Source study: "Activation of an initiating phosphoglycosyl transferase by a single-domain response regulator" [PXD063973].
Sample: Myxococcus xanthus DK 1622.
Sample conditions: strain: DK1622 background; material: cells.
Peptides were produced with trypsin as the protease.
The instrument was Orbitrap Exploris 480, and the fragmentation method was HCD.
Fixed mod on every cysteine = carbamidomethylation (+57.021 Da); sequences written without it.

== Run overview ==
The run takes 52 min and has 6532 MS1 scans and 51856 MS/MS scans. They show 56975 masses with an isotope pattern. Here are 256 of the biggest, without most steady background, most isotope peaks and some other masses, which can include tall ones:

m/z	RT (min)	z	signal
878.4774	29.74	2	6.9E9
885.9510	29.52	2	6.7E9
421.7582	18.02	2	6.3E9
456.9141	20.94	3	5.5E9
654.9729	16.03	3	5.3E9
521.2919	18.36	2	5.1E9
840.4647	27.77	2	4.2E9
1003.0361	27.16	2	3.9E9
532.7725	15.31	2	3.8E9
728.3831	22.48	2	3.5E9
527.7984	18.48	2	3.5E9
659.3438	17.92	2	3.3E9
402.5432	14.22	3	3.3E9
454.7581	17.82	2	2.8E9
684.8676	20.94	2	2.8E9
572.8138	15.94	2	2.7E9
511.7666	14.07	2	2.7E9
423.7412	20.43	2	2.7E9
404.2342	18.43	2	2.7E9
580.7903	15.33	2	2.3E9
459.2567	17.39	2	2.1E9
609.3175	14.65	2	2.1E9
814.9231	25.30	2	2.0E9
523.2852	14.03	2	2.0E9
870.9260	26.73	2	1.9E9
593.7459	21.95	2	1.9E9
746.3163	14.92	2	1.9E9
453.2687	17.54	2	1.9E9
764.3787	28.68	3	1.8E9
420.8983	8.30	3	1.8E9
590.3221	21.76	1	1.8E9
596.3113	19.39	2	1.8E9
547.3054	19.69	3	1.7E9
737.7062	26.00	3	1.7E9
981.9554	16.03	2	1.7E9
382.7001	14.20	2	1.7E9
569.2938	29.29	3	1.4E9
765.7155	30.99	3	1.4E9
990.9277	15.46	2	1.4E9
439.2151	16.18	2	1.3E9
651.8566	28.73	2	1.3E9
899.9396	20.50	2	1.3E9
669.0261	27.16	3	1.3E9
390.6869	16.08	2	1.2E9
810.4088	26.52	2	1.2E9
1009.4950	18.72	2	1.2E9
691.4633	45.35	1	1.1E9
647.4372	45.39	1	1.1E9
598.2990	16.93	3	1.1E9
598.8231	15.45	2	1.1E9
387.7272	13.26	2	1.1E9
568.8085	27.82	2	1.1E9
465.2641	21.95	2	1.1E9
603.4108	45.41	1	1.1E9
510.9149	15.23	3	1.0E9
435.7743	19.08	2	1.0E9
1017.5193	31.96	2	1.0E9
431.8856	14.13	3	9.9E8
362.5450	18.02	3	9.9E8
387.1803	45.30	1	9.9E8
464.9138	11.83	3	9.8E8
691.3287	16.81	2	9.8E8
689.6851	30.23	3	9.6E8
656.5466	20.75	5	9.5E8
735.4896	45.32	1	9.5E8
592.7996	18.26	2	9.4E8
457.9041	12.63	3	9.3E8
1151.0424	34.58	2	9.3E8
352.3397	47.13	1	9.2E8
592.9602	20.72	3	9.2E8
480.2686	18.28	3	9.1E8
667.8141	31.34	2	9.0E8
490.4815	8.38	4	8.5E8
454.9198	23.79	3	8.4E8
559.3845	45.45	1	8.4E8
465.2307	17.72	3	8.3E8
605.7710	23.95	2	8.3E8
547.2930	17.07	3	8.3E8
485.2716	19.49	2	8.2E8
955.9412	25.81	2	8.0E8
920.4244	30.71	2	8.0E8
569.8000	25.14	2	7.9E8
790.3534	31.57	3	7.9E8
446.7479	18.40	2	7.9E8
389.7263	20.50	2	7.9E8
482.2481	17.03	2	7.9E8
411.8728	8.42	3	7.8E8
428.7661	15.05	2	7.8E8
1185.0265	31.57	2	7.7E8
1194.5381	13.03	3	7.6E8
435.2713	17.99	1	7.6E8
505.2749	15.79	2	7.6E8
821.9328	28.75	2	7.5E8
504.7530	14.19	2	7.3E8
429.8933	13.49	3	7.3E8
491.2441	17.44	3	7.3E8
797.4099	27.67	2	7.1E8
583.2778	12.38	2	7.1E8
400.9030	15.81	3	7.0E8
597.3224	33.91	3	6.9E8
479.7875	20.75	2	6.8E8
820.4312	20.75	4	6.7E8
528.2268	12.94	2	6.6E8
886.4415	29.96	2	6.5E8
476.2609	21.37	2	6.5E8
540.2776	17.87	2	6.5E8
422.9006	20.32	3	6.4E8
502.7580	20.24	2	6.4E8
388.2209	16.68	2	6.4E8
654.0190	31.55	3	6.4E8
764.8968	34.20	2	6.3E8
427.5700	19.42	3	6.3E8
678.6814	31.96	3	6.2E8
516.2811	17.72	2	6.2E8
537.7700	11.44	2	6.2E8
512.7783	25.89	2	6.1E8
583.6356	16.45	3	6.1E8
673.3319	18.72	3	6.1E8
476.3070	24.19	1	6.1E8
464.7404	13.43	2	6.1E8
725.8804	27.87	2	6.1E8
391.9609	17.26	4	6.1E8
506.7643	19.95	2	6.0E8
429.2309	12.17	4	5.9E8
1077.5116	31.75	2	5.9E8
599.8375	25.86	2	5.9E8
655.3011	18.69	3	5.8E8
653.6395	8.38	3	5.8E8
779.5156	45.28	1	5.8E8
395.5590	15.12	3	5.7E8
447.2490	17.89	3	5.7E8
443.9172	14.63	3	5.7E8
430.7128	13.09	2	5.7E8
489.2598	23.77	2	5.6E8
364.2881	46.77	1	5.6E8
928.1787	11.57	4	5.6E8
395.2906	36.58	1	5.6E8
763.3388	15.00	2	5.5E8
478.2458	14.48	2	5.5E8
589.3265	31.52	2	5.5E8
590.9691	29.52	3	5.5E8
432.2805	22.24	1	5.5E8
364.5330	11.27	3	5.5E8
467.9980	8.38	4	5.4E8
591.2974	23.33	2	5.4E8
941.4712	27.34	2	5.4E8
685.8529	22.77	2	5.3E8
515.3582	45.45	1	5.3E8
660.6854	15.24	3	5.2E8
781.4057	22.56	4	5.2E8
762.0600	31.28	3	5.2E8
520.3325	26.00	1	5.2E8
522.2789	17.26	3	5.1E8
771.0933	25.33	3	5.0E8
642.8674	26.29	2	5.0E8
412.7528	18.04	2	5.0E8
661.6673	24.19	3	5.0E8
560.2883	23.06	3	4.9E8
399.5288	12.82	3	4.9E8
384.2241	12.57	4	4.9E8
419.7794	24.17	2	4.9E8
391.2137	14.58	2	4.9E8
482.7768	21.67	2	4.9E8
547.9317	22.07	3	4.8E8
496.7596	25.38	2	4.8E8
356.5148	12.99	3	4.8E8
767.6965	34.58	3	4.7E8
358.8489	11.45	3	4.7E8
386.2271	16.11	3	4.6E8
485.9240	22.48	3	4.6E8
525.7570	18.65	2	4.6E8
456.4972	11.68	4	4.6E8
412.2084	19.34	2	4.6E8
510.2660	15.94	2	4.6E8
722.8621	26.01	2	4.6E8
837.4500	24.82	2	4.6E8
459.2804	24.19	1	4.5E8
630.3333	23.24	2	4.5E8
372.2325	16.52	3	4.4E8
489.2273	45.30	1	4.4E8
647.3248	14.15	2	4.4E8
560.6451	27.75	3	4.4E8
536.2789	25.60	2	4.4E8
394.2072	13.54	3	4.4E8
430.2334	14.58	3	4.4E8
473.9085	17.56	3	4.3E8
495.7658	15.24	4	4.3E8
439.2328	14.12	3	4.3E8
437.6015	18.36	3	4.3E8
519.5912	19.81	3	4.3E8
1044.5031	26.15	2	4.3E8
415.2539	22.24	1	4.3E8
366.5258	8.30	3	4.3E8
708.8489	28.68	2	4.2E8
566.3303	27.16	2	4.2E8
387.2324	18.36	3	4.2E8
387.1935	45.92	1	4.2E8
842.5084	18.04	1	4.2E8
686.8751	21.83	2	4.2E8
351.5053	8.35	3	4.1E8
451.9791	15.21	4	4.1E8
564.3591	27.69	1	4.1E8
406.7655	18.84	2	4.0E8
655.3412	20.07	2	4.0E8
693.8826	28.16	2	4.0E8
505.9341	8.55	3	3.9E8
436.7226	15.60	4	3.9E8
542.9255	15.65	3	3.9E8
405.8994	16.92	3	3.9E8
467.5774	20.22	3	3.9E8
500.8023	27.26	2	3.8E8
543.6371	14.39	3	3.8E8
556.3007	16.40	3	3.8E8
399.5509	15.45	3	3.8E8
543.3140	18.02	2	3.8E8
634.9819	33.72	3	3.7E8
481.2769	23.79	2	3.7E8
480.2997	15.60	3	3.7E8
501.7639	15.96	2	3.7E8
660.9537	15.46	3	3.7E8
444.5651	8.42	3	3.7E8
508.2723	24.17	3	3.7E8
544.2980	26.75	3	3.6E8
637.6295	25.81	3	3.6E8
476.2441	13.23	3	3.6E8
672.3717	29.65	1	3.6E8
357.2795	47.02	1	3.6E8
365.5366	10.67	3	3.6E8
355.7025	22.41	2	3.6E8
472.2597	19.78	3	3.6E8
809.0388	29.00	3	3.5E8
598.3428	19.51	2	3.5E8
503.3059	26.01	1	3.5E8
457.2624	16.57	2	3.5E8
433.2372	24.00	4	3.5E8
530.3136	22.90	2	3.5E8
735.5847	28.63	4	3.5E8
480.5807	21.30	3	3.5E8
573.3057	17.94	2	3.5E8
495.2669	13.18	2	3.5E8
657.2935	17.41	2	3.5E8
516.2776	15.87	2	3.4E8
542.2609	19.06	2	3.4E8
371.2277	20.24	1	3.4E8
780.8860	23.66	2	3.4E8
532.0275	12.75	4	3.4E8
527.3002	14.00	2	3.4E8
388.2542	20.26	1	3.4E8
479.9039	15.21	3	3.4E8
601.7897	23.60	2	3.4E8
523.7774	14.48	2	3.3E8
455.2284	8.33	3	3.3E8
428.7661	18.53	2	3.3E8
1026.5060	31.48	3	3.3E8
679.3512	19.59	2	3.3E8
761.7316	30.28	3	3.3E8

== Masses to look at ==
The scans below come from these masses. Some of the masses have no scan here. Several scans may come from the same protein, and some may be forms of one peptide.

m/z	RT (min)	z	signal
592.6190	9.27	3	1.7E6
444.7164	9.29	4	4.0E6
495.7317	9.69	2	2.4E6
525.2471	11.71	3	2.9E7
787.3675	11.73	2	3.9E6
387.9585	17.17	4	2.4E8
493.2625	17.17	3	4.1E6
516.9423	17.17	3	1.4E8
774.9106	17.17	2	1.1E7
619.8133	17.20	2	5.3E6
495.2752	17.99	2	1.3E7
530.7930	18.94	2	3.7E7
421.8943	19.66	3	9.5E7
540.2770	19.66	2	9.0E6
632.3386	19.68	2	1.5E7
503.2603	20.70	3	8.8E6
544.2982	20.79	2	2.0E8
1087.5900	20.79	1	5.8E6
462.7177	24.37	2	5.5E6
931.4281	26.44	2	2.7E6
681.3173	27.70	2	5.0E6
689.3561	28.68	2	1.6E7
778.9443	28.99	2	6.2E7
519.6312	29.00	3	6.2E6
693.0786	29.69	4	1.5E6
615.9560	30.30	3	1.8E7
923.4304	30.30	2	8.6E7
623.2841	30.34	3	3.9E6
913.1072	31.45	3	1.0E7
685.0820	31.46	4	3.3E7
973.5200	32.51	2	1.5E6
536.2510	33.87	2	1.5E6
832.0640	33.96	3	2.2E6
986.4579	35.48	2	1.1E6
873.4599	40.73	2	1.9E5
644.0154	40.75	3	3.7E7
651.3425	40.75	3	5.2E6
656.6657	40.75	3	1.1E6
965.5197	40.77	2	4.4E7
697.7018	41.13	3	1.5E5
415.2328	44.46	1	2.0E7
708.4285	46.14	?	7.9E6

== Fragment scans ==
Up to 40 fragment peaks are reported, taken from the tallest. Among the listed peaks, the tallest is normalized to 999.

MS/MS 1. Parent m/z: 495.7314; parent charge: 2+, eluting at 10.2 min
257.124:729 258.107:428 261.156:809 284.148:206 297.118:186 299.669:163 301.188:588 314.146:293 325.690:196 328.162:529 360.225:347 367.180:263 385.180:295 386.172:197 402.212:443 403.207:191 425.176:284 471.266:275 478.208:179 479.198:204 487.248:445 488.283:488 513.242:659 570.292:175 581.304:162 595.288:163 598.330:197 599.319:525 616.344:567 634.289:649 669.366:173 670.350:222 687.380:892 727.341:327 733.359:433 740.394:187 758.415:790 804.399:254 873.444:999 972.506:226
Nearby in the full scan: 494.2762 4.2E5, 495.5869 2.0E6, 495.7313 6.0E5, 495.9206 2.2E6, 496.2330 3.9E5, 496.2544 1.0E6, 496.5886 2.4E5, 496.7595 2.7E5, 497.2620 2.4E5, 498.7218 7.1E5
Possible identities:
1. DAAVM(ox)DAPGK 99%
Annotated peaks: 301.188 y(3)+ | 487.248 y(5)+ | 634.289 y(6)+ | 733.359 y(7)+ | 367.180 y(7)++ | 804.399 y(8)+ | 258.107 b(3)+ | 570.292 y(6)-CH4SO+ | 740.394 y(8)-CH4SO+

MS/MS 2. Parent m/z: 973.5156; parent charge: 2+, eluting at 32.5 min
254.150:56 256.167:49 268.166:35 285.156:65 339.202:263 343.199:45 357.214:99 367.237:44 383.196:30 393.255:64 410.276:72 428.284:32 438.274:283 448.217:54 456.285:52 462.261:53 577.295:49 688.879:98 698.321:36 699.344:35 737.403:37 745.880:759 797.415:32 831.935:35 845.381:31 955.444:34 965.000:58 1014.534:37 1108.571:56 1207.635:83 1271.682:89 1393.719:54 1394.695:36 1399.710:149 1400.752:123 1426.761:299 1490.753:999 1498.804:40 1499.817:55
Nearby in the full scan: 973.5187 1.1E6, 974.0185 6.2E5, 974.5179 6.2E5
Possible identities:
1. ALATVPGEVM(ox)GTLLDVTSR 90%
Annotated peaks: 462.261 y(4)+ | 577.295 y(5)+ | 1108.571 y(10)+ | 1207.635 y(11)+ | 1393.719 y(13)+ | 1490.753 y(14)+ | 745.880 y(14)++ | 256.167 b(3)+ | 357.214 b(4)+ | 456.285 b(5)+ | 1426.761 y(14)-CH4SO+ | 339.202 b(4)-H2O+ | 438.274 b(5)-H2O+ | 965.000 precursor-NH3++ | 254.150 int VPG | 383.196 int VPGE

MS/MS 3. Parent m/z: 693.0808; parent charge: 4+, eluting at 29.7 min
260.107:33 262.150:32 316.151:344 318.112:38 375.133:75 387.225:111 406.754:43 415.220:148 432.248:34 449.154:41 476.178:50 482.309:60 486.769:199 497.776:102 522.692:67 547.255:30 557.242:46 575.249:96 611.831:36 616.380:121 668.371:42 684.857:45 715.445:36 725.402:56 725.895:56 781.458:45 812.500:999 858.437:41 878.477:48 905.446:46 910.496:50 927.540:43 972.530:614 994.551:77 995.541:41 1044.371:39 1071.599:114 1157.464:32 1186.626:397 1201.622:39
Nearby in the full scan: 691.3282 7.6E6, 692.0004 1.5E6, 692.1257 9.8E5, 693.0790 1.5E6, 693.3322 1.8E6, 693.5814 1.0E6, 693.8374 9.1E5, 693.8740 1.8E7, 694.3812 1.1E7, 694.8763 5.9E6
Possible identities:
1. M(ox)M(ox)GHDLPDDLYGAVVEPLGHVSAASR 60%
Annotated peaks: 262.150 y(2)+ | 994.551 y(10)+ | 497.776 y(10)++ | 611.831 y(12)++ | 725.402 y(15)++ | 1044.371 b(9)+ | 522.692 b(9)++ | 1157.464 b(10)+

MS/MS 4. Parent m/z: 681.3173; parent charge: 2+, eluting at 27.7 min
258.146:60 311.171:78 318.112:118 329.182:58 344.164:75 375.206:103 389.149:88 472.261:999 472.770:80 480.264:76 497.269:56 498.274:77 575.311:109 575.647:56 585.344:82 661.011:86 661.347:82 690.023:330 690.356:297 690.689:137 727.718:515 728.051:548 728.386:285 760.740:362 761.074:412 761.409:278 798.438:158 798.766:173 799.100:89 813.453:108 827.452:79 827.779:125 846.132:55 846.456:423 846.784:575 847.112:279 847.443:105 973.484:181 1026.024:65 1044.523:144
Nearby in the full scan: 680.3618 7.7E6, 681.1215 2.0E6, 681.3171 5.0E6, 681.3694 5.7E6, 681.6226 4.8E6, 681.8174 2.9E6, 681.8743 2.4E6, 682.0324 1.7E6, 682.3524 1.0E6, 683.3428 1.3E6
Possible identities:
1. ADMACDLLPPMK 99%
Annotated peaks: 375.206 y(3)+ | 472.261 y(4)+ | 585.344 y(5)+ | 813.453 y(7)+ | 973.484 y(8)+ | 1044.523 y(9)+ | 318.112 b(3)+ | 389.149 b(4)+

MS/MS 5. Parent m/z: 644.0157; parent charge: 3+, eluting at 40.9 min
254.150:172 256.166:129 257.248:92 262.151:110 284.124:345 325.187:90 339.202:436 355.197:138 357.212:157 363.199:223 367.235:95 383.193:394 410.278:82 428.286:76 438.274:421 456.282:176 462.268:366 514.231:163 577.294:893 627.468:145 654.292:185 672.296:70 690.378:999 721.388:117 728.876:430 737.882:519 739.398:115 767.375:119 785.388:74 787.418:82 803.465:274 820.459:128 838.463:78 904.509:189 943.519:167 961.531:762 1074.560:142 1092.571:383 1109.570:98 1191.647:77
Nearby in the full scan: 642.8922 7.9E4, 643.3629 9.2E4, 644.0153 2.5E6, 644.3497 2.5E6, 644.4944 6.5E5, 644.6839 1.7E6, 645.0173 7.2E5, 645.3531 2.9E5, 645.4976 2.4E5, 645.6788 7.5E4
Relative to scan 2, this peptide measures about 15.99 Da lighter. The peaks in common include scan 2's b(3)+, b(4)+, b(5)+, y(4)+ and y(5)+. Shifted by that mass, divided by the ion's charge: that scan's y(10)+ to 1092.571, y(11)+ to 1191.647, y(14)++ to 737.882.
Possible identities:
1. ALATVPGEVMGTLLDVTSR 99%
Annotated peaks: 262.151 y(2)+ | 363.199 y(3)+ | 462.268 y(4)+ | 577.294 y(5)+ | 690.378 y(6)+ | 803.465 y(7)+ | 904.509 y(8)+ | 961.531 y(9)+ | 1092.571 y(10)+ | 1191.647 y(11)+ | 737.882 y(14)++ | 787.418 y(15)++ | 256.166 b(3)+ | 357.212 b(4)+ | 456.282 b(5)+ | 739.398 b(8)+ | 838.463 b(9)+ | 943.519 y(9)-H2O+ | 1074.560 y(10)-H2O+ | 728.876 y(14)-H2O++ | 339.202 b(4)-H2O+ | 438.274 b(5)-H2O+ | 721.388 b(8)-H2O+ | 820.459 b(9)-H2O+ | 1109.570 b(12)-H2O+ | 428.286 a(5)+ | 254.150 int VPG | 284.124 int PGE | 355.197 int TVPG | 383.193 int VPGE | 514.231 int PGEVM

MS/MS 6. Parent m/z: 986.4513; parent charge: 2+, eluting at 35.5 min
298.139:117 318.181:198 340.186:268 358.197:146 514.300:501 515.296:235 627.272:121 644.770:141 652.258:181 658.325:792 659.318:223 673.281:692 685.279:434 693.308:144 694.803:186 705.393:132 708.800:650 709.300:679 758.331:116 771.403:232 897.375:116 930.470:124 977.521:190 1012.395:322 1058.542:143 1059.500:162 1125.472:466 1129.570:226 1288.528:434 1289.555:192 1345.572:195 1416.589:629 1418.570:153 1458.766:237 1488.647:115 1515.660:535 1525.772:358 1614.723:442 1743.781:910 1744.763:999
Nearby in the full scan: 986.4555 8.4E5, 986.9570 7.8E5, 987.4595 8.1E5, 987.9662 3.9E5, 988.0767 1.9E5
Possible identities:
1. MMGHDLPDDLYGAVVEPL 90%
Annotated peaks: 358.197 y(3)+ | 685.279 b(6)+ | 1012.395 b(9)+ | 1125.472 b(10)+ | 1288.528 b(11)+ | 644.770 b(11)++ | 1345.572 b(12)+ | 673.281 b(12)++ | 1416.589 b(13)+ | 708.800 b(13)++ | 1515.660 b(14)+ | 758.331 b(14)++ | 1614.723 b(15)+ | 1743.781 b(16)+ | 340.186 y(3)-H2O+ | 709.300 b(13)++ 13C

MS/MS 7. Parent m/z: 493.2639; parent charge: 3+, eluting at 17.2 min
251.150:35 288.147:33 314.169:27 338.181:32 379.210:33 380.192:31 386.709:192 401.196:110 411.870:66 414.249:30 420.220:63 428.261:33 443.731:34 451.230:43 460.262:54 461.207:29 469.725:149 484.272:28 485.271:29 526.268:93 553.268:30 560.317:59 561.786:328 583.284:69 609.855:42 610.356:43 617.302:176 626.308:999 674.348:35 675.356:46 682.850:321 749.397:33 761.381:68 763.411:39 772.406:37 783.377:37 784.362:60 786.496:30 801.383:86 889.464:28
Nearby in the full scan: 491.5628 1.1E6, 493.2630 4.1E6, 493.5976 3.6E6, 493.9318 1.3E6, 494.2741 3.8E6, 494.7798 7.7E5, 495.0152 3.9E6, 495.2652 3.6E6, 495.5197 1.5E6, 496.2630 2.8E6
Possible identities:
1. LLEAIHPEDRER 99%
Annotated peaks: 460.262 y(3)+ | 288.147 y(4)++ | 801.383 y(6)+ | 401.196 y(6)++ | 469.725 y(7)++ | 526.268 y(8)++ | 561.786 y(9)++ | 626.308 y(10)++ | 682.850 y(11)++ | 783.377 y(6)-H2O+ | 784.362 y(6)-NH3+ | 553.268 y(9)-NH3++ | 617.302 y(10)-H2O++ | 251.150 int IH | 314.169 int LEA | 451.230 int EAIH

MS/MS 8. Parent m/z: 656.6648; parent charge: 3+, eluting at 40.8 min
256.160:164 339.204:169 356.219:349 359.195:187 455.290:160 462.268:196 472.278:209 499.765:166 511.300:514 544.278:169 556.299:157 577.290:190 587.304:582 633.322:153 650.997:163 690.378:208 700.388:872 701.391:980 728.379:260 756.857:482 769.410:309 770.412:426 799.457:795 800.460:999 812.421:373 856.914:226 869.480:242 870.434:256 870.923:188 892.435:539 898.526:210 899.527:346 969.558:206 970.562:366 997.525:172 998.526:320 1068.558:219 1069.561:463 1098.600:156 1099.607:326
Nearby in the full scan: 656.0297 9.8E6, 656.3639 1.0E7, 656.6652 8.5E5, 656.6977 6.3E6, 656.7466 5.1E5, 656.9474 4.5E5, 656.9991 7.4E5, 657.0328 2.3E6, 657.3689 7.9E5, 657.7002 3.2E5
Possible identities:
1. ALATVPGEVMGTLLDVTSR, carrying a calcium ion in place of two protons (+37.947 Da) at an undetermined site 40%
Annotated peaks: 462.268 y(4)+ | 577.290 y(5)+ | 690.378 y(6)+ | 756.857 y(14)++ | 856.914 y(16)++ | 892.435 y(17)++ | 339.204 b(4)-H2O+

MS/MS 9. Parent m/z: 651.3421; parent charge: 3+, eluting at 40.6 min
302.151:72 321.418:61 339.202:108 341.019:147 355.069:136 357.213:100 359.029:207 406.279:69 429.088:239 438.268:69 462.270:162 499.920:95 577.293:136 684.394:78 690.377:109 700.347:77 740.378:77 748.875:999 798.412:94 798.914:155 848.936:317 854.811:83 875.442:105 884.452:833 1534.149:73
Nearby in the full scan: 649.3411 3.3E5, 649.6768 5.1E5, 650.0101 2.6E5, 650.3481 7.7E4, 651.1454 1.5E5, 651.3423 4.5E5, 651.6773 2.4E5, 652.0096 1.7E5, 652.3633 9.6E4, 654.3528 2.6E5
Possible identities:
1. ALATVPGEVMGTLLDVTSR, carrying a sodium ion in place of a proton (+21.982 Da) at an undetermined site 40%
Annotated peaks: 462.270 y(4)+ | 577.293 y(5)+ | 690.377 y(6)+ | 700.347 y(13)++ | 748.875 y(14)++ | 798.412 y(15)++ | 848.936 y(16)++ | 884.452 y(17)++ | 357.213 b(4)+ | 875.442 y(17)-H2O++ | 339.202 b(4)-H2O+ | 438.268 b(5)-H2O+ | 798.914 y(15)++ 13C

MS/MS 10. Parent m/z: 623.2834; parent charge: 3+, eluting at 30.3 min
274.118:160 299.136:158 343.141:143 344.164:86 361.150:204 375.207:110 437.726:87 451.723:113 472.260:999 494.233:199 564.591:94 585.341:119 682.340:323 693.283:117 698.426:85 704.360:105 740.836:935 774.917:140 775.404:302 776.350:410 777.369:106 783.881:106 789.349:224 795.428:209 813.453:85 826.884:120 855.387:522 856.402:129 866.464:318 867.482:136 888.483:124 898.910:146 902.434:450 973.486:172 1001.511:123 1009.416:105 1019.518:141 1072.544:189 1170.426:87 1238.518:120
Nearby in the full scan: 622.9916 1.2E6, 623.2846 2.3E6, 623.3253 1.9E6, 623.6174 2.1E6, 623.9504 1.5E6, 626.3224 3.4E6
Compared with scan 4, this peptide measures about 506.21 Da heavier. Recurring here: that scan's y(3)+, y(4)+, y(5)+, y(7)+ and y(8)+.
Possible identities:
1. ASGTAPADMACDLLPPMK and a sodium ion in place of a proton (+21.982 Da), position not fixed by the fragments 90%
Annotated peaks: 375.207 y(3)+ | 472.260 y(4)+ | 585.341 y(5)+ | 698.426 y(6)+ | 813.453 y(7)+ | 973.486 y(8)+ | 740.836 y(13)++ | 776.350 y(14)++ | 826.884 y(15)++ | 855.387 y(16)++ | 898.910 y(17)++ | 693.283 b(8)+ | 1170.426 b(12)+ | 299.136 b(4)-H2O+

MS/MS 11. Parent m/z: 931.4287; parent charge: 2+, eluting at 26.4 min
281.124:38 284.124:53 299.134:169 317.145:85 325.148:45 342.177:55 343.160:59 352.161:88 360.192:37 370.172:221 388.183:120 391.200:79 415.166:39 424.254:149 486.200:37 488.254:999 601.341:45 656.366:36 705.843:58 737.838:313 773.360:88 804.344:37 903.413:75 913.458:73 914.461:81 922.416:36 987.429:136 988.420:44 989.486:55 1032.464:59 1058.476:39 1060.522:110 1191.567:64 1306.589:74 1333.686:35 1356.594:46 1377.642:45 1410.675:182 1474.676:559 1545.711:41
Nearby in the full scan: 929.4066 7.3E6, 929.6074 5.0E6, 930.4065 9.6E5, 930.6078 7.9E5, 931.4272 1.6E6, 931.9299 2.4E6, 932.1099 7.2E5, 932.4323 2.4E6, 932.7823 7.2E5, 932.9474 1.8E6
Possible identities:
1. ASGTAPADMACDLLPPM(ox)K 99%
Annotated peaks: 391.200 y(3)+ | 488.254 y(4)+ | 601.341 y(5)+ | 989.486 y(8)+ | 1060.522 y(9)+ | 1191.567 y(10)+ | 1306.589 y(11)+ | 1377.642 y(12)+ | 1474.676 y(13)+ | 737.838 y(13)++ | 1545.711 y(14)+ | 773.360 y(14)++ | 317.145 b(4)+ | 388.183 b(5)+ | 424.254 y(4)-CH4SO+ | 1410.675 y(13)-CH4SO+ | 705.843 y(13)-CH4SO++ | 299.134 b(4)-H2O+ | 370.172 b(5)-H2O+ | 1356.594 b(14)-H2O+ | 922.416 precursor-H2O++ | 284.124 int PAD | 415.166 int PADM | 486.200 int PADMA

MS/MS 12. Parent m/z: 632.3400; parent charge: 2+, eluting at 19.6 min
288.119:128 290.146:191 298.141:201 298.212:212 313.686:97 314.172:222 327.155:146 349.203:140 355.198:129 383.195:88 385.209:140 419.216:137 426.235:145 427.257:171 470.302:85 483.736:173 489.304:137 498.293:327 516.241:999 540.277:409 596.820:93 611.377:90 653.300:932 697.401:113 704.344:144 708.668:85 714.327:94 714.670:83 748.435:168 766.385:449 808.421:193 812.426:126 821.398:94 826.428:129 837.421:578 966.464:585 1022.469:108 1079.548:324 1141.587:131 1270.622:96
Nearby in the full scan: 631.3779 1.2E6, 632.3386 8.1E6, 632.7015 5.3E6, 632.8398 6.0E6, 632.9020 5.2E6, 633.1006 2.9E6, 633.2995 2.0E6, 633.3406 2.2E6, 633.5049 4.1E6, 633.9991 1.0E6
Possible identities:
1. ALLEAIHPEDR 99%
Annotated peaks: 290.146 y(2)+ | 516.241 y(4)+ | 653.300 y(5)+ | 327.155 y(5)++ | 766.385 y(6)+ | 837.421 y(7)+ | 419.216 y(7)++ | 966.464 y(8)+ | 483.736 y(8)++ | 1079.548 y(9)+ | 540.277 y(9)++ | 596.820 y(10)++ | 298.212 b(3)+ | 427.257 b(4)+ | 498.293 b(5)+ | 611.377 b(6)+ | 748.435 b(7)+ | 314.172 int LEA

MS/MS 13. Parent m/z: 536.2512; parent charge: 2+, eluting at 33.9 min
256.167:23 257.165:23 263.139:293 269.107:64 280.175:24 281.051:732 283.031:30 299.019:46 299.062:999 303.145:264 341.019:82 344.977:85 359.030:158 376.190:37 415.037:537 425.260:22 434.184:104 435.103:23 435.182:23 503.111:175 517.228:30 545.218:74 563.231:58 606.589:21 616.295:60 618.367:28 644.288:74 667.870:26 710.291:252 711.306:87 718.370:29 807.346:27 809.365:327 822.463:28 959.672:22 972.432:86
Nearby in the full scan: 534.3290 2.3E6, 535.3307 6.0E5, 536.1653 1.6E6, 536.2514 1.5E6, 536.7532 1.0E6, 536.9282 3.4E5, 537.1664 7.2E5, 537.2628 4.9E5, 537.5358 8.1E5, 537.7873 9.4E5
Possible identities:
1. VYVFEMHF 99%
Annotated peaks: 303.145 y(2)+ | 434.184 y(3)+ | 563.231 y(4)+ | 710.291 y(5)+ | 809.365 y(6)+ | 972.432 y(7)+ | 263.139 b(2)+ | 545.218 y(4)-H2O+

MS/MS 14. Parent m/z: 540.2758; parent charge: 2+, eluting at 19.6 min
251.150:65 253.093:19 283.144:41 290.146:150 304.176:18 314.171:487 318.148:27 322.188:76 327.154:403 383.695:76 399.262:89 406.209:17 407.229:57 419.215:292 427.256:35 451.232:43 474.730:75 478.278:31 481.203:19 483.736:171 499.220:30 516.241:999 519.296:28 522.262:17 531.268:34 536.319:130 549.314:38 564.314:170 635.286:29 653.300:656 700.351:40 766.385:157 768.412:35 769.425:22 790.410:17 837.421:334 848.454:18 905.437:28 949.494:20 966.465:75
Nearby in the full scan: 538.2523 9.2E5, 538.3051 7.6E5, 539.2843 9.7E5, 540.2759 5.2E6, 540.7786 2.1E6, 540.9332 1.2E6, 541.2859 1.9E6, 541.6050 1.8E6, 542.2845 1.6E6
Relative to scan 12, the neutral mass is about 184.13 Da lighter. The two peak together, so the shorter may have broken off the longer in the ion source. Recurring here: scan 12's y(4)+, y(5)+, y(5)++, y(6)+, y(7)+, y(7)++, y(8)+ and y(8)++. Moved by the same mass: scan 12's b(5)+ to 314.171 (b(3)+ here), b(6)+ to 427.256 (b(4)+ here), b(7)+ to 564.314 (b(5)+ here).
Possible identities:
1. LEAIHPEDR 99%
Annotated peaks: 290.146 y(2)+ | 516.241 y(4)+ | 653.300 y(5)+ | 327.154 y(5)++ | 766.385 y(6)+ | 383.695 y(6)++ | 837.421 y(7)+ | 419.215 y(7)++ | 966.465 y(8)+ | 483.736 y(8)++ | 314.171 b(3)+ | 427.256 b(4)+ | 564.314 b(5)+ | 790.410 b(7)+ | 905.437 b(8)+ | 499.220 y(4)-NH3+ | 635.286 y(5)-H2O+ | 318.148 y(5)-H2O++ | 474.730 y(8)-H2O++ | 399.262 a(4)+ | 536.319 a(5)+ | 531.268 precursor-H2O++ | 251.150 int IH | 322.188 int AIH | 451.232 int EAIH

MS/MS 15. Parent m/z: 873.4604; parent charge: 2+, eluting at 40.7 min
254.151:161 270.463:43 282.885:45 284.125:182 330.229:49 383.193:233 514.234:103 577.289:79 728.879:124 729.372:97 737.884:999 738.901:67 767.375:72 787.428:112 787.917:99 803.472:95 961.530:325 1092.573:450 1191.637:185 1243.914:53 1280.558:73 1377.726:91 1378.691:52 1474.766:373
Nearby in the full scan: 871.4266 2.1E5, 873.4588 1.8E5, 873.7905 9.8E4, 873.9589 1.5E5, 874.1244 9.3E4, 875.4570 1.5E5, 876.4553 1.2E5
Compared with scan 5, this peptide measures about 184.12 Da lighter. The two peak together, so the shorter may have broken off the longer in the ion source. The peaks in common include that scan's y(5)+, y(7)+, y(9)+, y(10)+, y(11)+, y(14)++ and y(15)++.
Possible identities:
1. ATVPGEVMGTLLDVTSR 99%
Annotated peaks: 577.289 y(5)+ | 803.472 y(7)+ | 961.530 y(9)+ | 1092.573 y(10)+ | 1191.637 y(11)+ | 1377.726 y(13)+ | 1474.766 y(14)+ | 737.884 y(14)++ | 787.428 y(15)++ | 728.879 y(14)-H2O++ | 729.372 y(14)-NH3++ | 254.151 b(3)-H2O+ | 767.375 b(8)-H2O+ | 284.125 int PGE | 383.193 int VPGE | 514.234 int PGEVM

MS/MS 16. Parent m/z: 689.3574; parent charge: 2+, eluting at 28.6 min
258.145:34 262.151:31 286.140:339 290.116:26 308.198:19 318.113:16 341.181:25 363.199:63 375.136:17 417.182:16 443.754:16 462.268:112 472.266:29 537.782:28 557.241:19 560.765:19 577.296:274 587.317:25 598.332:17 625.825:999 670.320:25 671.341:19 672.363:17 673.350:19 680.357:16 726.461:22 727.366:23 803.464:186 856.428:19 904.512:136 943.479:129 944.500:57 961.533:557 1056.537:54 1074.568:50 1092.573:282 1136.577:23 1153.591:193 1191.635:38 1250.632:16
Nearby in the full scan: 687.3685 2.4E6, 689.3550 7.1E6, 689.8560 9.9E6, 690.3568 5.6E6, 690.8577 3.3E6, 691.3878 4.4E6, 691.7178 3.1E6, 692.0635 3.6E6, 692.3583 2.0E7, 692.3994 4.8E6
Against scan 15, this peptide measures about 368.21 Da lighter. Recurring here: that scan's y(5)+, y(7)+, y(9)+, y(10)+ and y(11)+.
Possible identities:
1. GEVMGTLLDVTSR 99%
Annotated peaks: 262.151 y(2)+ | 363.199 y(3)+ | 462.268 y(4)+ | 577.296 y(5)+ | 803.464 y(7)+ | 904.512 y(8)+ | 961.533 y(9)+ | 1092.573 y(10)+ | 1191.635 y(11)+ | 286.140 b(3)+ | 417.182 b(4)+ | 672.363 y(6)-H2O+ | 673.350 y(6)-NH3+ | 443.754 y(8)-H2O++ | 944.500 y(9)-NH3+ | 472.266 y(9)-H2O++ | 1074.568 y(10)-H2O+ | 537.782 y(10)-H2O++ | 587.317 y(11)-H2O++ | 557.241 b(6)-H2O+ | 670.320 b(7)-H2O+ | 258.145 a(3)+ | 680.357 precursor-H2O++ | 290.116 int MGT

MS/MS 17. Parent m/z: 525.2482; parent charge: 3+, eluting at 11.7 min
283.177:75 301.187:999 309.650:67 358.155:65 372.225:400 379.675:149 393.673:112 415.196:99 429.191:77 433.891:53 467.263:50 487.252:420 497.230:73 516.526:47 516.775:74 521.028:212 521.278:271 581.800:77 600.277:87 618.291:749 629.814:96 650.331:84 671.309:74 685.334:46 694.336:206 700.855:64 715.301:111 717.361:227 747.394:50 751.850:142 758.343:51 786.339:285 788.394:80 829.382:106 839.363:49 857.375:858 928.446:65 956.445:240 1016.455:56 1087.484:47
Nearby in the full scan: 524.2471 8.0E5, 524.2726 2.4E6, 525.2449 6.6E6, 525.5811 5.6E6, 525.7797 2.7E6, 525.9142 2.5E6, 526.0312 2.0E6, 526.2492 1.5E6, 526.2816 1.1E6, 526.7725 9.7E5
Possible identities:
1. ADEQRDAAVMDAPGK 99%
Annotated peaks: 301.187 y(3)+ | 372.225 y(4)+ | 487.252 y(5)+ | 618.291 y(6)+ | 309.650 y(6)++ | 717.361 y(7)+ | 788.394 y(8)+ | 629.814 y(12)++ | 694.336 y(13)++ | 751.850 y(14)++ | 600.277 b(5)+ | 715.301 b(6)+ | 358.155 b(6)++ | 786.339 b(7)+ | 393.673 b(7)++ | 857.375 b(8)+ | 429.191 b(8)++ | 956.445 b(9)+ | 1087.484 b(10)+ | 283.177 y(3)-H2O+ | 685.334 y(13)-H2O++ | 839.363 b(8)-H2O+ | 758.343 a(7)+ | 829.382 a(8)+ | 928.446 a(9)+

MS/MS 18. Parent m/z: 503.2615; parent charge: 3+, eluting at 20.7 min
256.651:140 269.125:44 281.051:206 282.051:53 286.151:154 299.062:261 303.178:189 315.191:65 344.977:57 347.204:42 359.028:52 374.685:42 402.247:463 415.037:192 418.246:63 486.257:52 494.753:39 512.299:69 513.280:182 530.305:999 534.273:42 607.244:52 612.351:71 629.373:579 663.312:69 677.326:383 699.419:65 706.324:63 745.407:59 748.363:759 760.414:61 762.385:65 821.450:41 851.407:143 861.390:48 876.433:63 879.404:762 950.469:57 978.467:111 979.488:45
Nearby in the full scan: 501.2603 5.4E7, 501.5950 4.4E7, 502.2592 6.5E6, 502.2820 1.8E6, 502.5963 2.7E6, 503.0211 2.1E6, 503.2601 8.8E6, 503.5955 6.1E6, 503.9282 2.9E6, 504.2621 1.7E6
Possible identities:
1. ERYLDAMVQVQR 99%
Annotated peaks: 303.178 y(2)+ | 402.247 y(3)+ | 530.305 y(4)+ | 629.373 y(5)+ | 315.191 y(5)++ | 760.414 y(6)+ | 286.151 b(2)+ | 677.326 b(5)+ | 748.363 b(6)+ | 374.685 b(6)++ | 879.404 b(7)+ | 978.467 b(8)+ | 513.280 y(4)-NH3+ | 612.351 y(5)-NH3+ | 269.125 b(2)-NH3+ | 861.390 b(7)-H2O+ | 851.407 a(7)+

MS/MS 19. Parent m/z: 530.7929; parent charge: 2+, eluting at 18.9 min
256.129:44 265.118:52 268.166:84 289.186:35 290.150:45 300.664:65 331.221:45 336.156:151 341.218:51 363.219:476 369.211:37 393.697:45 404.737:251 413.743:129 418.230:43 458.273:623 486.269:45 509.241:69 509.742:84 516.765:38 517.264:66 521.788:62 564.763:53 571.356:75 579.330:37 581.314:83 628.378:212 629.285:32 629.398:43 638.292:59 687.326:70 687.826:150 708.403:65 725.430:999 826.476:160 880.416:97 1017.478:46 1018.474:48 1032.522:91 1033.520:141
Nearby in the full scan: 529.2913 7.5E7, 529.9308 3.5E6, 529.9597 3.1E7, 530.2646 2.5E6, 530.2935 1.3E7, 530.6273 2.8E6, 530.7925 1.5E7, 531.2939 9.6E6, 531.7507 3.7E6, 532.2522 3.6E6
Possible identities:
1. AYTPGIPVSR 99%
Annotated peaks: 458.273 y(4)+ | 571.356 y(5)+ | 628.378 y(6)+ | 725.430 y(7)+ | 363.219 y(7)++ | 826.476 y(8)+ | 413.743 y(8)++ | 336.156 b(3)+ | 708.403 y(7)-NH3+ | 404.737 y(8)-H2O++ | 486.269 y(9)-H2O++ | 521.788 precursor-H2O++ | 256.129 int TPG | 265.118 int YT | 268.166 int PGI | 369.211 int TPGI

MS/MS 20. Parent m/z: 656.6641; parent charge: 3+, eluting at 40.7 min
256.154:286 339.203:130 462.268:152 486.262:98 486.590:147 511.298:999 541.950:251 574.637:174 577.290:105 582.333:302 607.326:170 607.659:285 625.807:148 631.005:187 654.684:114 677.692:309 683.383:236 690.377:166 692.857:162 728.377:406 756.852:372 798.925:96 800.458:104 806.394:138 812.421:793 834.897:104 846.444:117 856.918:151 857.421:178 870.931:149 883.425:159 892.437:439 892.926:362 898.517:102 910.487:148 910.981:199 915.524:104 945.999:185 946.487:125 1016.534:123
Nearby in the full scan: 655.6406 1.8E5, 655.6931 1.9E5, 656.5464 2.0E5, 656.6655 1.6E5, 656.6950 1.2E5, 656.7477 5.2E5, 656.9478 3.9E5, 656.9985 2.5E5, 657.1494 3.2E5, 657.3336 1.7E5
Possible identities:
1. ALATVPGEVMGTLLDVTSR plus a calcium ion in place of two protons (+37.947 Da), site not determined 40%
Annotated peaks: 462.268 y(4)+ | 577.290 y(5)+ | 690.377 y(6)+ | 756.852 y(14)++ | 806.394 y(15)++ | 856.918 y(16)++ | 892.437 y(17)++ | 883.425 y(17)-H2O++ | 339.203 b(4)-H2O+ | 857.421 y(16)++ 13C

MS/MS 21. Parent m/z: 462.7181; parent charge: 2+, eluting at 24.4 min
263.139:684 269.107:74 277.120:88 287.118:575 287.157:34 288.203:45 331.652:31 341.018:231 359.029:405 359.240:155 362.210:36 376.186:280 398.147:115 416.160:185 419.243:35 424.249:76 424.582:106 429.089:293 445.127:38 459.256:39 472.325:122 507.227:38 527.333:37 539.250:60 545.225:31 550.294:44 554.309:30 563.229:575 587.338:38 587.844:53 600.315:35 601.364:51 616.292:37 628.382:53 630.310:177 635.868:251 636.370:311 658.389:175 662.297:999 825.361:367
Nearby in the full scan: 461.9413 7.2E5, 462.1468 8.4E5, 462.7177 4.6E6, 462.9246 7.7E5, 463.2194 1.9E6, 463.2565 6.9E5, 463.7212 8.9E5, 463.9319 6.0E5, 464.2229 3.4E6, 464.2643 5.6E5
Compared with scan 13, this peptide measures about 147.07 Da lighter. The peaks in common include scan 13's b(2)+. Moved by the same mass: that scan's y(3)+ to 287.118 (y(2)+ here), y(4)+ to 416.160 (y(3)+ here), y(5)+ to 563.229 (y(4)+ here), y(6)+ to 662.297 (y(5)+ here), y(7)+ to 825.361 (y(6)+ here).
Possible identities:
1. VYVFEMH 99%
Annotated peaks: 287.118 y(2)+ | 416.160 y(3)+ | 563.229 y(4)+ | 662.297 y(5)+ | 331.652 y(5)++ | 825.361 y(6)+ | 263.139 b(2)+ | 362.210 b(3)+ | 269.107 y(2)-H2O+ | 398.147 y(3)-H2O+ | 277.120 int FE | 376.186 int VFE | 507.227 int VFEM | 539.250 int YVFE

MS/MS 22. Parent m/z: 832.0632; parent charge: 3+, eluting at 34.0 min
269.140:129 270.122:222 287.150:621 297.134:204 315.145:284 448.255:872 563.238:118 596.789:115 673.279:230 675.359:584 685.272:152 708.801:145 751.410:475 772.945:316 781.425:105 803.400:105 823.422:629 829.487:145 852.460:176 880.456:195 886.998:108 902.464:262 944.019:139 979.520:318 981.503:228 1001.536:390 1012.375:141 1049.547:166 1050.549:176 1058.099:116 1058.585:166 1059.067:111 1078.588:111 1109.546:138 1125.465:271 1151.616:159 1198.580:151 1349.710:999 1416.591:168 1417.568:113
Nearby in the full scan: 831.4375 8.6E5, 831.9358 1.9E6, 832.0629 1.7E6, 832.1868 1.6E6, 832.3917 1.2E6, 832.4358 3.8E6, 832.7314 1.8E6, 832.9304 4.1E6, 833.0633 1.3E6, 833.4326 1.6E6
Relative to scan 6, this peptide measures about 522.28 Da heavier. The peaks in common include that scan's b(6)+, b(9)+, b(10)+, b(12)++, b(13)+ and b(13)++. Moved by the same mass: that scan's y(3)+ to 880.456 (y(9)+ here).
Possible identities:
1. MMGHDLPDDLYGAVVEPLGHVSAA 90%
Annotated peaks: 751.410 y(8)+ | 880.456 y(9)+ | 979.520 y(10)+ | 1078.588 y(11)+ | 685.272 b(6)+ | 1012.375 b(9)+ | 1125.465 b(10)+ | 563.238 b(10)++ | 673.279 b(12)++ | 1416.591 b(13)+ | 708.801 b(13)++

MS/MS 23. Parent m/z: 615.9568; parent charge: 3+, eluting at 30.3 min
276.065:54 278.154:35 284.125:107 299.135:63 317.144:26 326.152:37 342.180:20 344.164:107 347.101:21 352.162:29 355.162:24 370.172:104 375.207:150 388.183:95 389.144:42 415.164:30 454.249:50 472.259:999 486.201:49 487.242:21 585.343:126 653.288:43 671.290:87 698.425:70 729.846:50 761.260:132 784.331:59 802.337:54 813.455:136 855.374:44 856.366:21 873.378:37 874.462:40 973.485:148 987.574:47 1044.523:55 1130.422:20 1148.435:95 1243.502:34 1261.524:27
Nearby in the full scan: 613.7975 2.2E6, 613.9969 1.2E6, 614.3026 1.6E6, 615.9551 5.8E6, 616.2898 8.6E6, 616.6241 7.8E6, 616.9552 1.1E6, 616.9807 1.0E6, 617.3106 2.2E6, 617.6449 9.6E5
Compared with scan 11, the neutral mass is about 15.99 Da lighter. Recurring here: scan 11's b(4)+ and b(5)+. Moved by the same mass: that scan's y(3)+ to 375.207, y(4)+ to 472.259, y(5)+ to 585.343, y(8)+ to 973.485, y(9)+ to 1044.523.
Possible identities:
1. ASGTAPADMACDLLPPMK 99%
Annotated peaks: 278.154 y(2)+ | 375.207 y(3)+ | 472.259 y(4)+ | 585.343 y(5)+ | 698.425 y(6)+ | 813.455 y(7)+ | 973.485 y(8)+ | 487.242 y(8)++ | 1044.523 y(9)+ | 729.846 y(13)++ | 317.144 b(4)+ | 388.183 b(5)+ | 802.337 b(9)+ | 873.378 b(10)+ | 1148.435 b(12)+ | 1261.524 b(13)+ | 454.249 y(4)-H2O+ | 299.135 b(4)-H2O+ | 370.172 b(5)-H2O+ | 653.288 b(8)-H2O+ | 784.331 b(9)-H2O+ | 855.374 b(10)-H2O+ | 1130.422 b(12)-H2O+ | 1243.502 b(13)-H2O+ | 276.065 int CD | 284.125 int PAD | 326.152 int PPM | 347.101 int ACD | 355.162 int APAD | 415.164 int PADM | 486.201 int PADMA

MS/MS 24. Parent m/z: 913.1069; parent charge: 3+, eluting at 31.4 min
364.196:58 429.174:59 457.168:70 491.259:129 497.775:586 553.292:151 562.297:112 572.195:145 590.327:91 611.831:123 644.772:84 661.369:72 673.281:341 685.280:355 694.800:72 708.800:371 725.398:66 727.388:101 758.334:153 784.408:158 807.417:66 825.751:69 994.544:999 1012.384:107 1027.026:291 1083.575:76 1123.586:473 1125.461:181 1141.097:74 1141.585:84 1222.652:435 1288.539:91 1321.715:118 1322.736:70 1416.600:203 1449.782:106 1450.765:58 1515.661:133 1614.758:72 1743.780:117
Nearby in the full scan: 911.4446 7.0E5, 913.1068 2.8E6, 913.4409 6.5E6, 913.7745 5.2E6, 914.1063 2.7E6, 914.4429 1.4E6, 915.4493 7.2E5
Relative to scan 22, this peptide measures about 243.13 Da heavier. The peaks in common include scan 22's b(6)+, b(9)+, b(10)+, b(12)++, b(13)+ and b(13)++. Moved by the same mass: scan 22's y(8)+ to 994.544 (y(10)+ here), y(9)+ to 1123.586 (y(11)+ here), y(10)+ to 1222.652 (y(12)+ here), y(11)+ to 1321.715 (y(13)+ here).
Possible identities:
1. MMGHDLPDDLYGAVVEPLGHVSAASR 99%
Annotated peaks: 491.259 y(5)+ | 590.327 y(6)+ | 727.388 y(7)+ | 364.196 y(7)++ | 784.408 y(8)+ | 994.544 y(10)+ | 497.775 y(10)++ | 1123.586 y(11)+ | 562.297 y(11)++ | 1222.652 y(12)+ | 611.831 y(12)++ | 1321.715 y(13)+ | 661.369 y(13)++ | 1449.782 y(15)+ | 725.398 y(15)++ | 1027.026 y(20)++ | 1083.575 y(21)++ | 825.751 y(24)+++ | 457.168 b(4)+ | 572.195 b(5)+ | 685.280 b(6)+ | 1012.384 b(9)+ | 1125.461 b(10)+ | 1288.539 b(11)+ | 644.772 b(11)++ | 673.281 b(12)++ | 1416.600 b(13)+ | 708.800 b(13)++ | 1515.661 b(14)+ | 758.334 b(14)++ | 1743.780 b(16)+ | 553.292 y(11)-H2O++ | 429.174 a(4)+

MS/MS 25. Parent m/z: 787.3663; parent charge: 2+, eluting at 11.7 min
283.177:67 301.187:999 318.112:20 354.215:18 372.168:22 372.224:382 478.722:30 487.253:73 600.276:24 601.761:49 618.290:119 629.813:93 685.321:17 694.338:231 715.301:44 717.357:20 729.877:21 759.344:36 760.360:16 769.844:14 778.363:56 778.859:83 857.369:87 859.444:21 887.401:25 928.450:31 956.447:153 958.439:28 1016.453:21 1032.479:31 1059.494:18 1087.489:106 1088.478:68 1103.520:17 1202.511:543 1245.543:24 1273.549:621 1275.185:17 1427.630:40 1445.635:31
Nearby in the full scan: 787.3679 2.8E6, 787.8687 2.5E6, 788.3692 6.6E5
The same neutral mass as scan 17, in a different charge state and at about the same time. Recurring here: that scan's b(10)+, y(3)+, y(4)+, y(5)+, y(6)+, y(7)+, y(12)++ and y(13)++.
Possible identities:
1. ADEQRDAAVMDAPGK 99%
Annotated peaks: 301.187 y(3)+ | 372.224 y(4)+ | 487.253 y(5)+ | 618.290 y(6)+ | 717.357 y(7)+ | 859.444 y(9)+ | 629.813 y(12)++ | 694.338 y(13)++ | 600.276 b(5)+ | 715.301 b(6)+ | 857.369 b(8)+ | 956.447 b(9)+ | 478.722 b(9)++ | 1087.489 b(10)+ | 1202.511 b(11)+ | 601.761 b(11)++ | 1273.549 b(12)+ | 1427.630 b(14)+ | 283.177 y(3)-H2O+ | 354.215 y(4)-H2O+ | 685.321 y(13)-H2O++ | 928.450 a(9)+ | 1059.494 a(10)+ | 778.363 precursor-H2O++ | 778.859 precursor-NH3++ | 318.112 int MDA

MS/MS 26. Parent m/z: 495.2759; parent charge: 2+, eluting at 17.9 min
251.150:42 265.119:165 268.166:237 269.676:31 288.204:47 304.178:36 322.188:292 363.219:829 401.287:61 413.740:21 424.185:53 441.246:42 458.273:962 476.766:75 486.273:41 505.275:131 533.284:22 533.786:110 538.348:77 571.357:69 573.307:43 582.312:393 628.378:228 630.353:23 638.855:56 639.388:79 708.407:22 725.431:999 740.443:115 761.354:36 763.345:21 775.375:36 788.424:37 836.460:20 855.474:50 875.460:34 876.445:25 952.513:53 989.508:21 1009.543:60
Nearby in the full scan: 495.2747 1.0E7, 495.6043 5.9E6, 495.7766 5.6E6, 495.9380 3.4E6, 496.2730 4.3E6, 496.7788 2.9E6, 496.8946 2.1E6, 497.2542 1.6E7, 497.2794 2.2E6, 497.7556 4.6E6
Against scan 19, this peptide measures about 71.03 Da lighter. Shared peaks include that scan's y(4)+, y(5)+, y(6)+, y(7)+, y(7)++ and y(8)++. Moved by the same mass: scan 19's b(3)+ to 265.119 (b(2)+ here).
Possible identities:
1. YTPGIPVSR 99%
Annotated peaks: 458.273 y(4)+ | 571.357 y(5)+ | 628.378 y(6)+ | 725.431 y(7)+ | 363.219 y(7)++ | 413.740 y(8)++ | 265.119 b(2)+ | 441.246 y(4)-NH3+ | 708.407 y(7)-NH3+ | 486.273 precursor-H2O++ | 268.166 int PGI

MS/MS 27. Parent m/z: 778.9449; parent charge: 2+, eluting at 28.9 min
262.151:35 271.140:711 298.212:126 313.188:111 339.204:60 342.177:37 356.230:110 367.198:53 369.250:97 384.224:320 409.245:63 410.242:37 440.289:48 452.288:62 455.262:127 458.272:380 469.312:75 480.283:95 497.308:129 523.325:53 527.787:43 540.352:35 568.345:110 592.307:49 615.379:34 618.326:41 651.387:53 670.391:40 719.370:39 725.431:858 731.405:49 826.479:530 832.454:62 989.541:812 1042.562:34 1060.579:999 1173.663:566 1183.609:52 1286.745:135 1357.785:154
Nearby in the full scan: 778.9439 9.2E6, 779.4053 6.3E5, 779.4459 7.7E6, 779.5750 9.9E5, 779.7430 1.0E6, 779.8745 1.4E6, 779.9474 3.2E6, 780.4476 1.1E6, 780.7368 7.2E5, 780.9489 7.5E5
Compared with scan 19, this peptide measures about 496.30 Da heavier. The peaks in common include scan 19's y(4)+, y(7)+ and y(8)+. Moved by the same mass: that scan's b(3)+ to 832.454 (b(8)+ here).
Possible identities:
1. AQALLAYTPGIPVSR 99%
Annotated peaks: 262.151 y(2)+ | 458.272 y(4)+ | 725.431 y(7)+ | 826.479 y(8)+ | 989.541 y(9)+ | 1060.579 y(10)+ | 1173.663 y(11)+ | 1286.745 y(12)+ | 1357.785 y(13)+ | 271.140 b(3)+ | 384.224 b(4)+ | 497.308 b(5)+ | 568.345 b(6)+ | 731.405 b(7)+ | 832.454 b(8)+ | 1042.562 y(10)-H2O+ | 670.391 y(13)-H2O++ | 367.198 b(4)-NH3+ | 480.283 b(5)-NH3+ | 356.230 a(4)+ | 469.312 a(5)+ | 540.352 a(6)+ | 298.212 int ALL | 313.188 int QAL | 369.250 int ALLA

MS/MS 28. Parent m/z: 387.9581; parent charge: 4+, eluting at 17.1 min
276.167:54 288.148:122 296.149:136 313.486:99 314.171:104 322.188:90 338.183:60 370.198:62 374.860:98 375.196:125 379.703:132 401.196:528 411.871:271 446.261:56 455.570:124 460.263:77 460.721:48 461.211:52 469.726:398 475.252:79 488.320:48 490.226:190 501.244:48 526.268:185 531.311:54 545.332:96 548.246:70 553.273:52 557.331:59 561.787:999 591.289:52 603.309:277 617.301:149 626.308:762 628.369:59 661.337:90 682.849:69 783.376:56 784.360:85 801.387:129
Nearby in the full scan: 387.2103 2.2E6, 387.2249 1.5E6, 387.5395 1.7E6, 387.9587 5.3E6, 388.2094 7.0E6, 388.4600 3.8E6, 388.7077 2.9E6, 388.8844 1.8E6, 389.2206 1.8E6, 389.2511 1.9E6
Against scan 7, this peptide measures about 71.03 Da heavier. The two peak together, so the shorter may have broken off the longer in the ion source. Shared peaks include that scan's y(4)++, y(6)+, y(6)++, y(7)++, y(8)++, y(9)++, y(10)++ and y(11)++.
Possible identities:
1. ALLEAIHPEDRER 99%
Annotated peaks: 460.263 y(3)+ | 288.148 y(4)++ | 801.387 y(6)+ | 401.196 y(6)++ | 469.726 y(7)++ | 313.486 y(7)+++ | 526.268 y(8)++ | 561.787 y(9)++ | 374.860 y(9)+++ | 626.308 y(10)++ | 682.849 y(11)++ | 455.570 y(11)+++ | 370.198 y(12)++++ | 783.376 y(6)-H2O+ | 784.360 y(6)-NH3+ | 460.721 y(7)-H2O++ | 461.211 y(7)-NH3++ | 553.273 y(9)-NH3++ | 617.301 y(10)-H2O++ | 314.171 int LEA | 322.188 int AIH | 375.196 y(9)+++ 13C

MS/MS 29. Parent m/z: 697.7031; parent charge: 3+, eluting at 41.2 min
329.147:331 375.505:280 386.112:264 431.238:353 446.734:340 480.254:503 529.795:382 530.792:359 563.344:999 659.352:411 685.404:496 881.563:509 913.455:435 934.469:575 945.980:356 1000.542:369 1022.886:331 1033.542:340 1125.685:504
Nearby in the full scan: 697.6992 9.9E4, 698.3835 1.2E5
Possible identities:
1. HLSELLHEVVFQLDAQGR 90%
Annotated peaks: 431.238 y(4)+ | 659.352 y(6)+ | 934.469 y(8)+ | 1033.542 y(9)+ | 480.254 b(8)++ | 529.795 b(9)++

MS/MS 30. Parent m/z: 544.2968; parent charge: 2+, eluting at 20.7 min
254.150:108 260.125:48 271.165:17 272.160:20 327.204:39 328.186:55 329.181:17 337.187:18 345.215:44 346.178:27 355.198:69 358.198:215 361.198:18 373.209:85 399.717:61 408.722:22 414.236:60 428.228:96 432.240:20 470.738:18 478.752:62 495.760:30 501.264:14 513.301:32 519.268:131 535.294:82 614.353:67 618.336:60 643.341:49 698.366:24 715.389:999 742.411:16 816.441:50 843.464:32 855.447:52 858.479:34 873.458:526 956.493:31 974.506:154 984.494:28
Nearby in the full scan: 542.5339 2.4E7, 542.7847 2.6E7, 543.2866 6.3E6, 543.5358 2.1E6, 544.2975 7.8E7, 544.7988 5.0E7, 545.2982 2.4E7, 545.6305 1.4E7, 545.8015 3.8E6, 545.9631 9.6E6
Possible identities:
1. LTGTPVSAWR 99%
Annotated peaks: 361.198 y(2)+ | 432.240 y(3)+ | 519.268 y(4)+ | 618.336 y(5)+ | 715.389 y(6)+ | 358.198 y(6)++ | 816.441 y(7)+ | 408.722 y(7)++ | 873.458 y(8)+ | 974.506 y(9)+ | 272.160 b(3)+ | 373.209 b(4)+ | 698.366 y(6)-NH3+ | 399.717 y(7)-H2O++ | 855.447 y(8)-H2O+ | 428.228 y(8)-H2O++ | 956.493 y(9)-H2O+ | 478.752 y(9)-H2O++ | 254.150 b(3)-H2O+ | 355.198 b(4)-H2O+ | 345.215 a(4)+ | 535.294 precursor-H2O++ | 260.125 int TGT

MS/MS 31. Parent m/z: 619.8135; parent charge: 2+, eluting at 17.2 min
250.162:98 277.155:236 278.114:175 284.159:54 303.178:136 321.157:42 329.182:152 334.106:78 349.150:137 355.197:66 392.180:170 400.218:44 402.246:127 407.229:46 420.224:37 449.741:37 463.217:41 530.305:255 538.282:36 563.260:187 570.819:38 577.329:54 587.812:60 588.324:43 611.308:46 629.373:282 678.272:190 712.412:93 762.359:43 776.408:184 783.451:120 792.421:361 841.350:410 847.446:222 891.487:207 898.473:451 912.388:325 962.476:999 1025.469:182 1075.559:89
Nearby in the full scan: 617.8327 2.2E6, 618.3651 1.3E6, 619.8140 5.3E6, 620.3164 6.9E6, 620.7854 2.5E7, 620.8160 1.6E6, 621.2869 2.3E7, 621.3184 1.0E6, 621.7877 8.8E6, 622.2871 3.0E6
Against scan 18, the neutral mass is about 269.15 Da lighter. Recurring here: scan 18's y(2)+, y(3)+, y(4)+ and y(5)+.
Possible identities:
1. YLDAM(ox)VQVQR 99%
Annotated peaks: 303.178 y(2)+ | 402.246 y(3)+ | 530.305 y(4)+ | 629.373 y(5)+ | 776.408 y(6)+ | 847.446 y(7)+ | 962.476 y(8)+ | 1075.559 y(9)+ | 538.282 y(9)++ | 277.155 b(2)+ | 392.180 b(3)+ | 463.217 b(4)+ | 712.412 y(6)-CH4SO+ | 783.451 y(7)-CH4SO+ | 898.473 y(8)-CH4SO+ | 587.812 precursor-CH4SO++ | 334.106 int DAM(ox)

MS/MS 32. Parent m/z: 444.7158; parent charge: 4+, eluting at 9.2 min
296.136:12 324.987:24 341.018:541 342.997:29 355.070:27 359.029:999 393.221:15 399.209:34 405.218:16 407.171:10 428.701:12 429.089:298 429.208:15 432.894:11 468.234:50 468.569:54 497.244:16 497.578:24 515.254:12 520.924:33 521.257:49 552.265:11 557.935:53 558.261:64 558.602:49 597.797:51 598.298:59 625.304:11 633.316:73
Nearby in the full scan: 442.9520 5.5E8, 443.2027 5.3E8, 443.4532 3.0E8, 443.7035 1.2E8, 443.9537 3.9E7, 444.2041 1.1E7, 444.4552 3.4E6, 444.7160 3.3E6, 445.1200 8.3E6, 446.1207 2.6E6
Possible identities:
1. SQASHAGSQVESERFR 90%
Annotated peaks: 597.797 y(10)++ | 633.316 y(11)++ | 468.234 y(12)+++ | 497.244 y(13)+++ | 520.924 y(14)+++ | 468.569 y(12)+++ 13C | 497.578 y(13)+++ 13C | 521.257 y(14)+++ 13C | 598.298 y(10)++ 13C

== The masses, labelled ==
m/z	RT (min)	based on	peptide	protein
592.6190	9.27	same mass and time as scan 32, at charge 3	SQASHAGSQVESERFR	histidine kinase (Q1DEP3)
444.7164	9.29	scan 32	SQASHAGSQVESERFR	histidine kinase (Q1DEP3)
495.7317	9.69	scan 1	DAAVM(ox)DAPGK	histidine kinase (Q1DEP3)
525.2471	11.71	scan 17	ADEQRDAAVMDAPGK	histidine kinase (Q1DEP3)
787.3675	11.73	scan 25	ADEQRDAAVMDAPGK	histidine kinase (Q1DEP3)
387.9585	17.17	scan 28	ALLEAIHPEDRER	histidine kinase (Q1DEP3)
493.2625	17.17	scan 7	LLEAIHPEDRER	histidine kinase (Q1DEP3)
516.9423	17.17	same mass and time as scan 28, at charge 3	ALLEAIHPEDRER	histidine kinase (Q1DEP3)
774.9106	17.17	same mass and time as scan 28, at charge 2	ALLEAIHPEDRER	histidine kinase (Q1DEP3)
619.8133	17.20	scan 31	YLDAM(ox)VQVQR	histidine kinase (Q1DEP3)
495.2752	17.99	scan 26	YTPGIPVSR	histidine kinase (Q1DEP3)
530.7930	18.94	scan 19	AYTPGIPVSR	histidine kinase (Q1DEP3)
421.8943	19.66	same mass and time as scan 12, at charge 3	ALLEAIHPEDR	histidine kinase (Q1DEP3)
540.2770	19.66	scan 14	LEAIHPEDR	histidine kinase (Q1DEP3)
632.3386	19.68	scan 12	ALLEAIHPEDR	histidine kinase (Q1DEP3)
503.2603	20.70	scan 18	ERYLDAMVQVQR	histidine kinase (Q1DEP3)
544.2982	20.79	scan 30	LTGTPVSAWR	histidine kinase (Q1DEP3)
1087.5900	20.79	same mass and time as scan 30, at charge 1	LTGTPVSAWR	histidine kinase (Q1DEP3)
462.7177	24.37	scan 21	VYVFEMH	histidine kinase (Q1DEP3)
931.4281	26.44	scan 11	ASGTAPADMACDLLPPM(ox)K	histidine kinase (Q1DEP3)
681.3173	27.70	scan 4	ADMACDLLPPMK	histidine kinase (Q1DEP3)
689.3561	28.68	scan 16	GEVMGTLLDVTSR	histidine kinase (Q1DEP3)
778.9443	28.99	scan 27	AQALLAYTPGIPVSR	histidine kinase (Q1DEP3)
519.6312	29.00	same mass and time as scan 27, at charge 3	AQALLAYTPGIPVSR	histidine kinase (Q1DEP3)
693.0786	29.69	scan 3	M(ox)M(ox)GHDLPDDLYGAVVEPLGHVSAASR (uncertain)	histidine kinase (Q1DEP3), if the peptide is right
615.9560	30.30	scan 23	ASGTAPADMACDLLPPMK	histidine kinase (Q1DEP3)
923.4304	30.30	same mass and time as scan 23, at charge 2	ASGTAPADMACDLLPPMK	histidine kinase (Q1DEP3)
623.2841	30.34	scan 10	ASGTAPADMACDLLPPMK + a sodium ion in place of a proton (+21.982 Da) (site open)	histidine kinase (Q1DEP3)
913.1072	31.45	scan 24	MMGHDLPDDLYGAVVEPLGHVSAASR	histidine kinase (Q1DEP3)
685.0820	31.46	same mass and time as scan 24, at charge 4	MMGHDLPDDLYGAVVEPLGHVSAASR	histidine kinase (Q1DEP3)
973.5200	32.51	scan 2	ALATVPGEVM(ox)GTLLDVTSR	histidine kinase (Q1DEP3)
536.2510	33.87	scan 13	VYVFEMHF	histidine kinase (Q1DEP3)
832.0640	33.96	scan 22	MMGHDLPDDLYGAVVEPLGHVSAA	histidine kinase (Q1DEP3)
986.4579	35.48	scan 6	MMGHDLPDDLYGAVVEPL	histidine kinase (Q1DEP3)
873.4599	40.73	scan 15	ATVPGEVMGTLLDVTSR	histidine kinase (Q1DEP3)
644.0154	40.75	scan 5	ALATVPGEVMGTLLDVTSR	histidine kinase (Q1DEP3)
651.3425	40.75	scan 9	ALATVPGEVMGTLLDVTSR + a sodium ion in place of a proton (+21.982 Da) (site open) (only a guess)	histidine kinase (Q1DEP3), if the peptide is right
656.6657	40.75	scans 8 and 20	ALATVPGEVMGTLLDVTSR with a calcium ion in place of two protons (+37.947 Da) (unlocalised) (only a guess)	histidine kinase (Q1DEP3), if the peptide is right
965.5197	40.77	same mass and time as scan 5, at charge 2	ALATVPGEVMGTLLDVTSR	histidine kinase (Q1DEP3)
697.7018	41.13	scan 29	HLSELLHEVVFQLDAQGR	histidine kinase (Q1DEP3)
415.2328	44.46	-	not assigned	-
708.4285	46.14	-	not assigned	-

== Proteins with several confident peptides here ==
- Scans 1, 2, 4, 5, 6, 7, 10, 11, 12, 13, 14, 15, 16, 17, 18, 19, 21, 22, 23, 24, 25, 26, 27, 28, 29, 30, 31 and 32: 24 peptides of histidine kinase (MXAN_0612, Q1DEP3). These scans cover residues 2-68, 79-88, 91-118, 140-158, 169-180 and 182-215 of its 723 residues. Scans 3, 8, 9 and 20 may belong here too.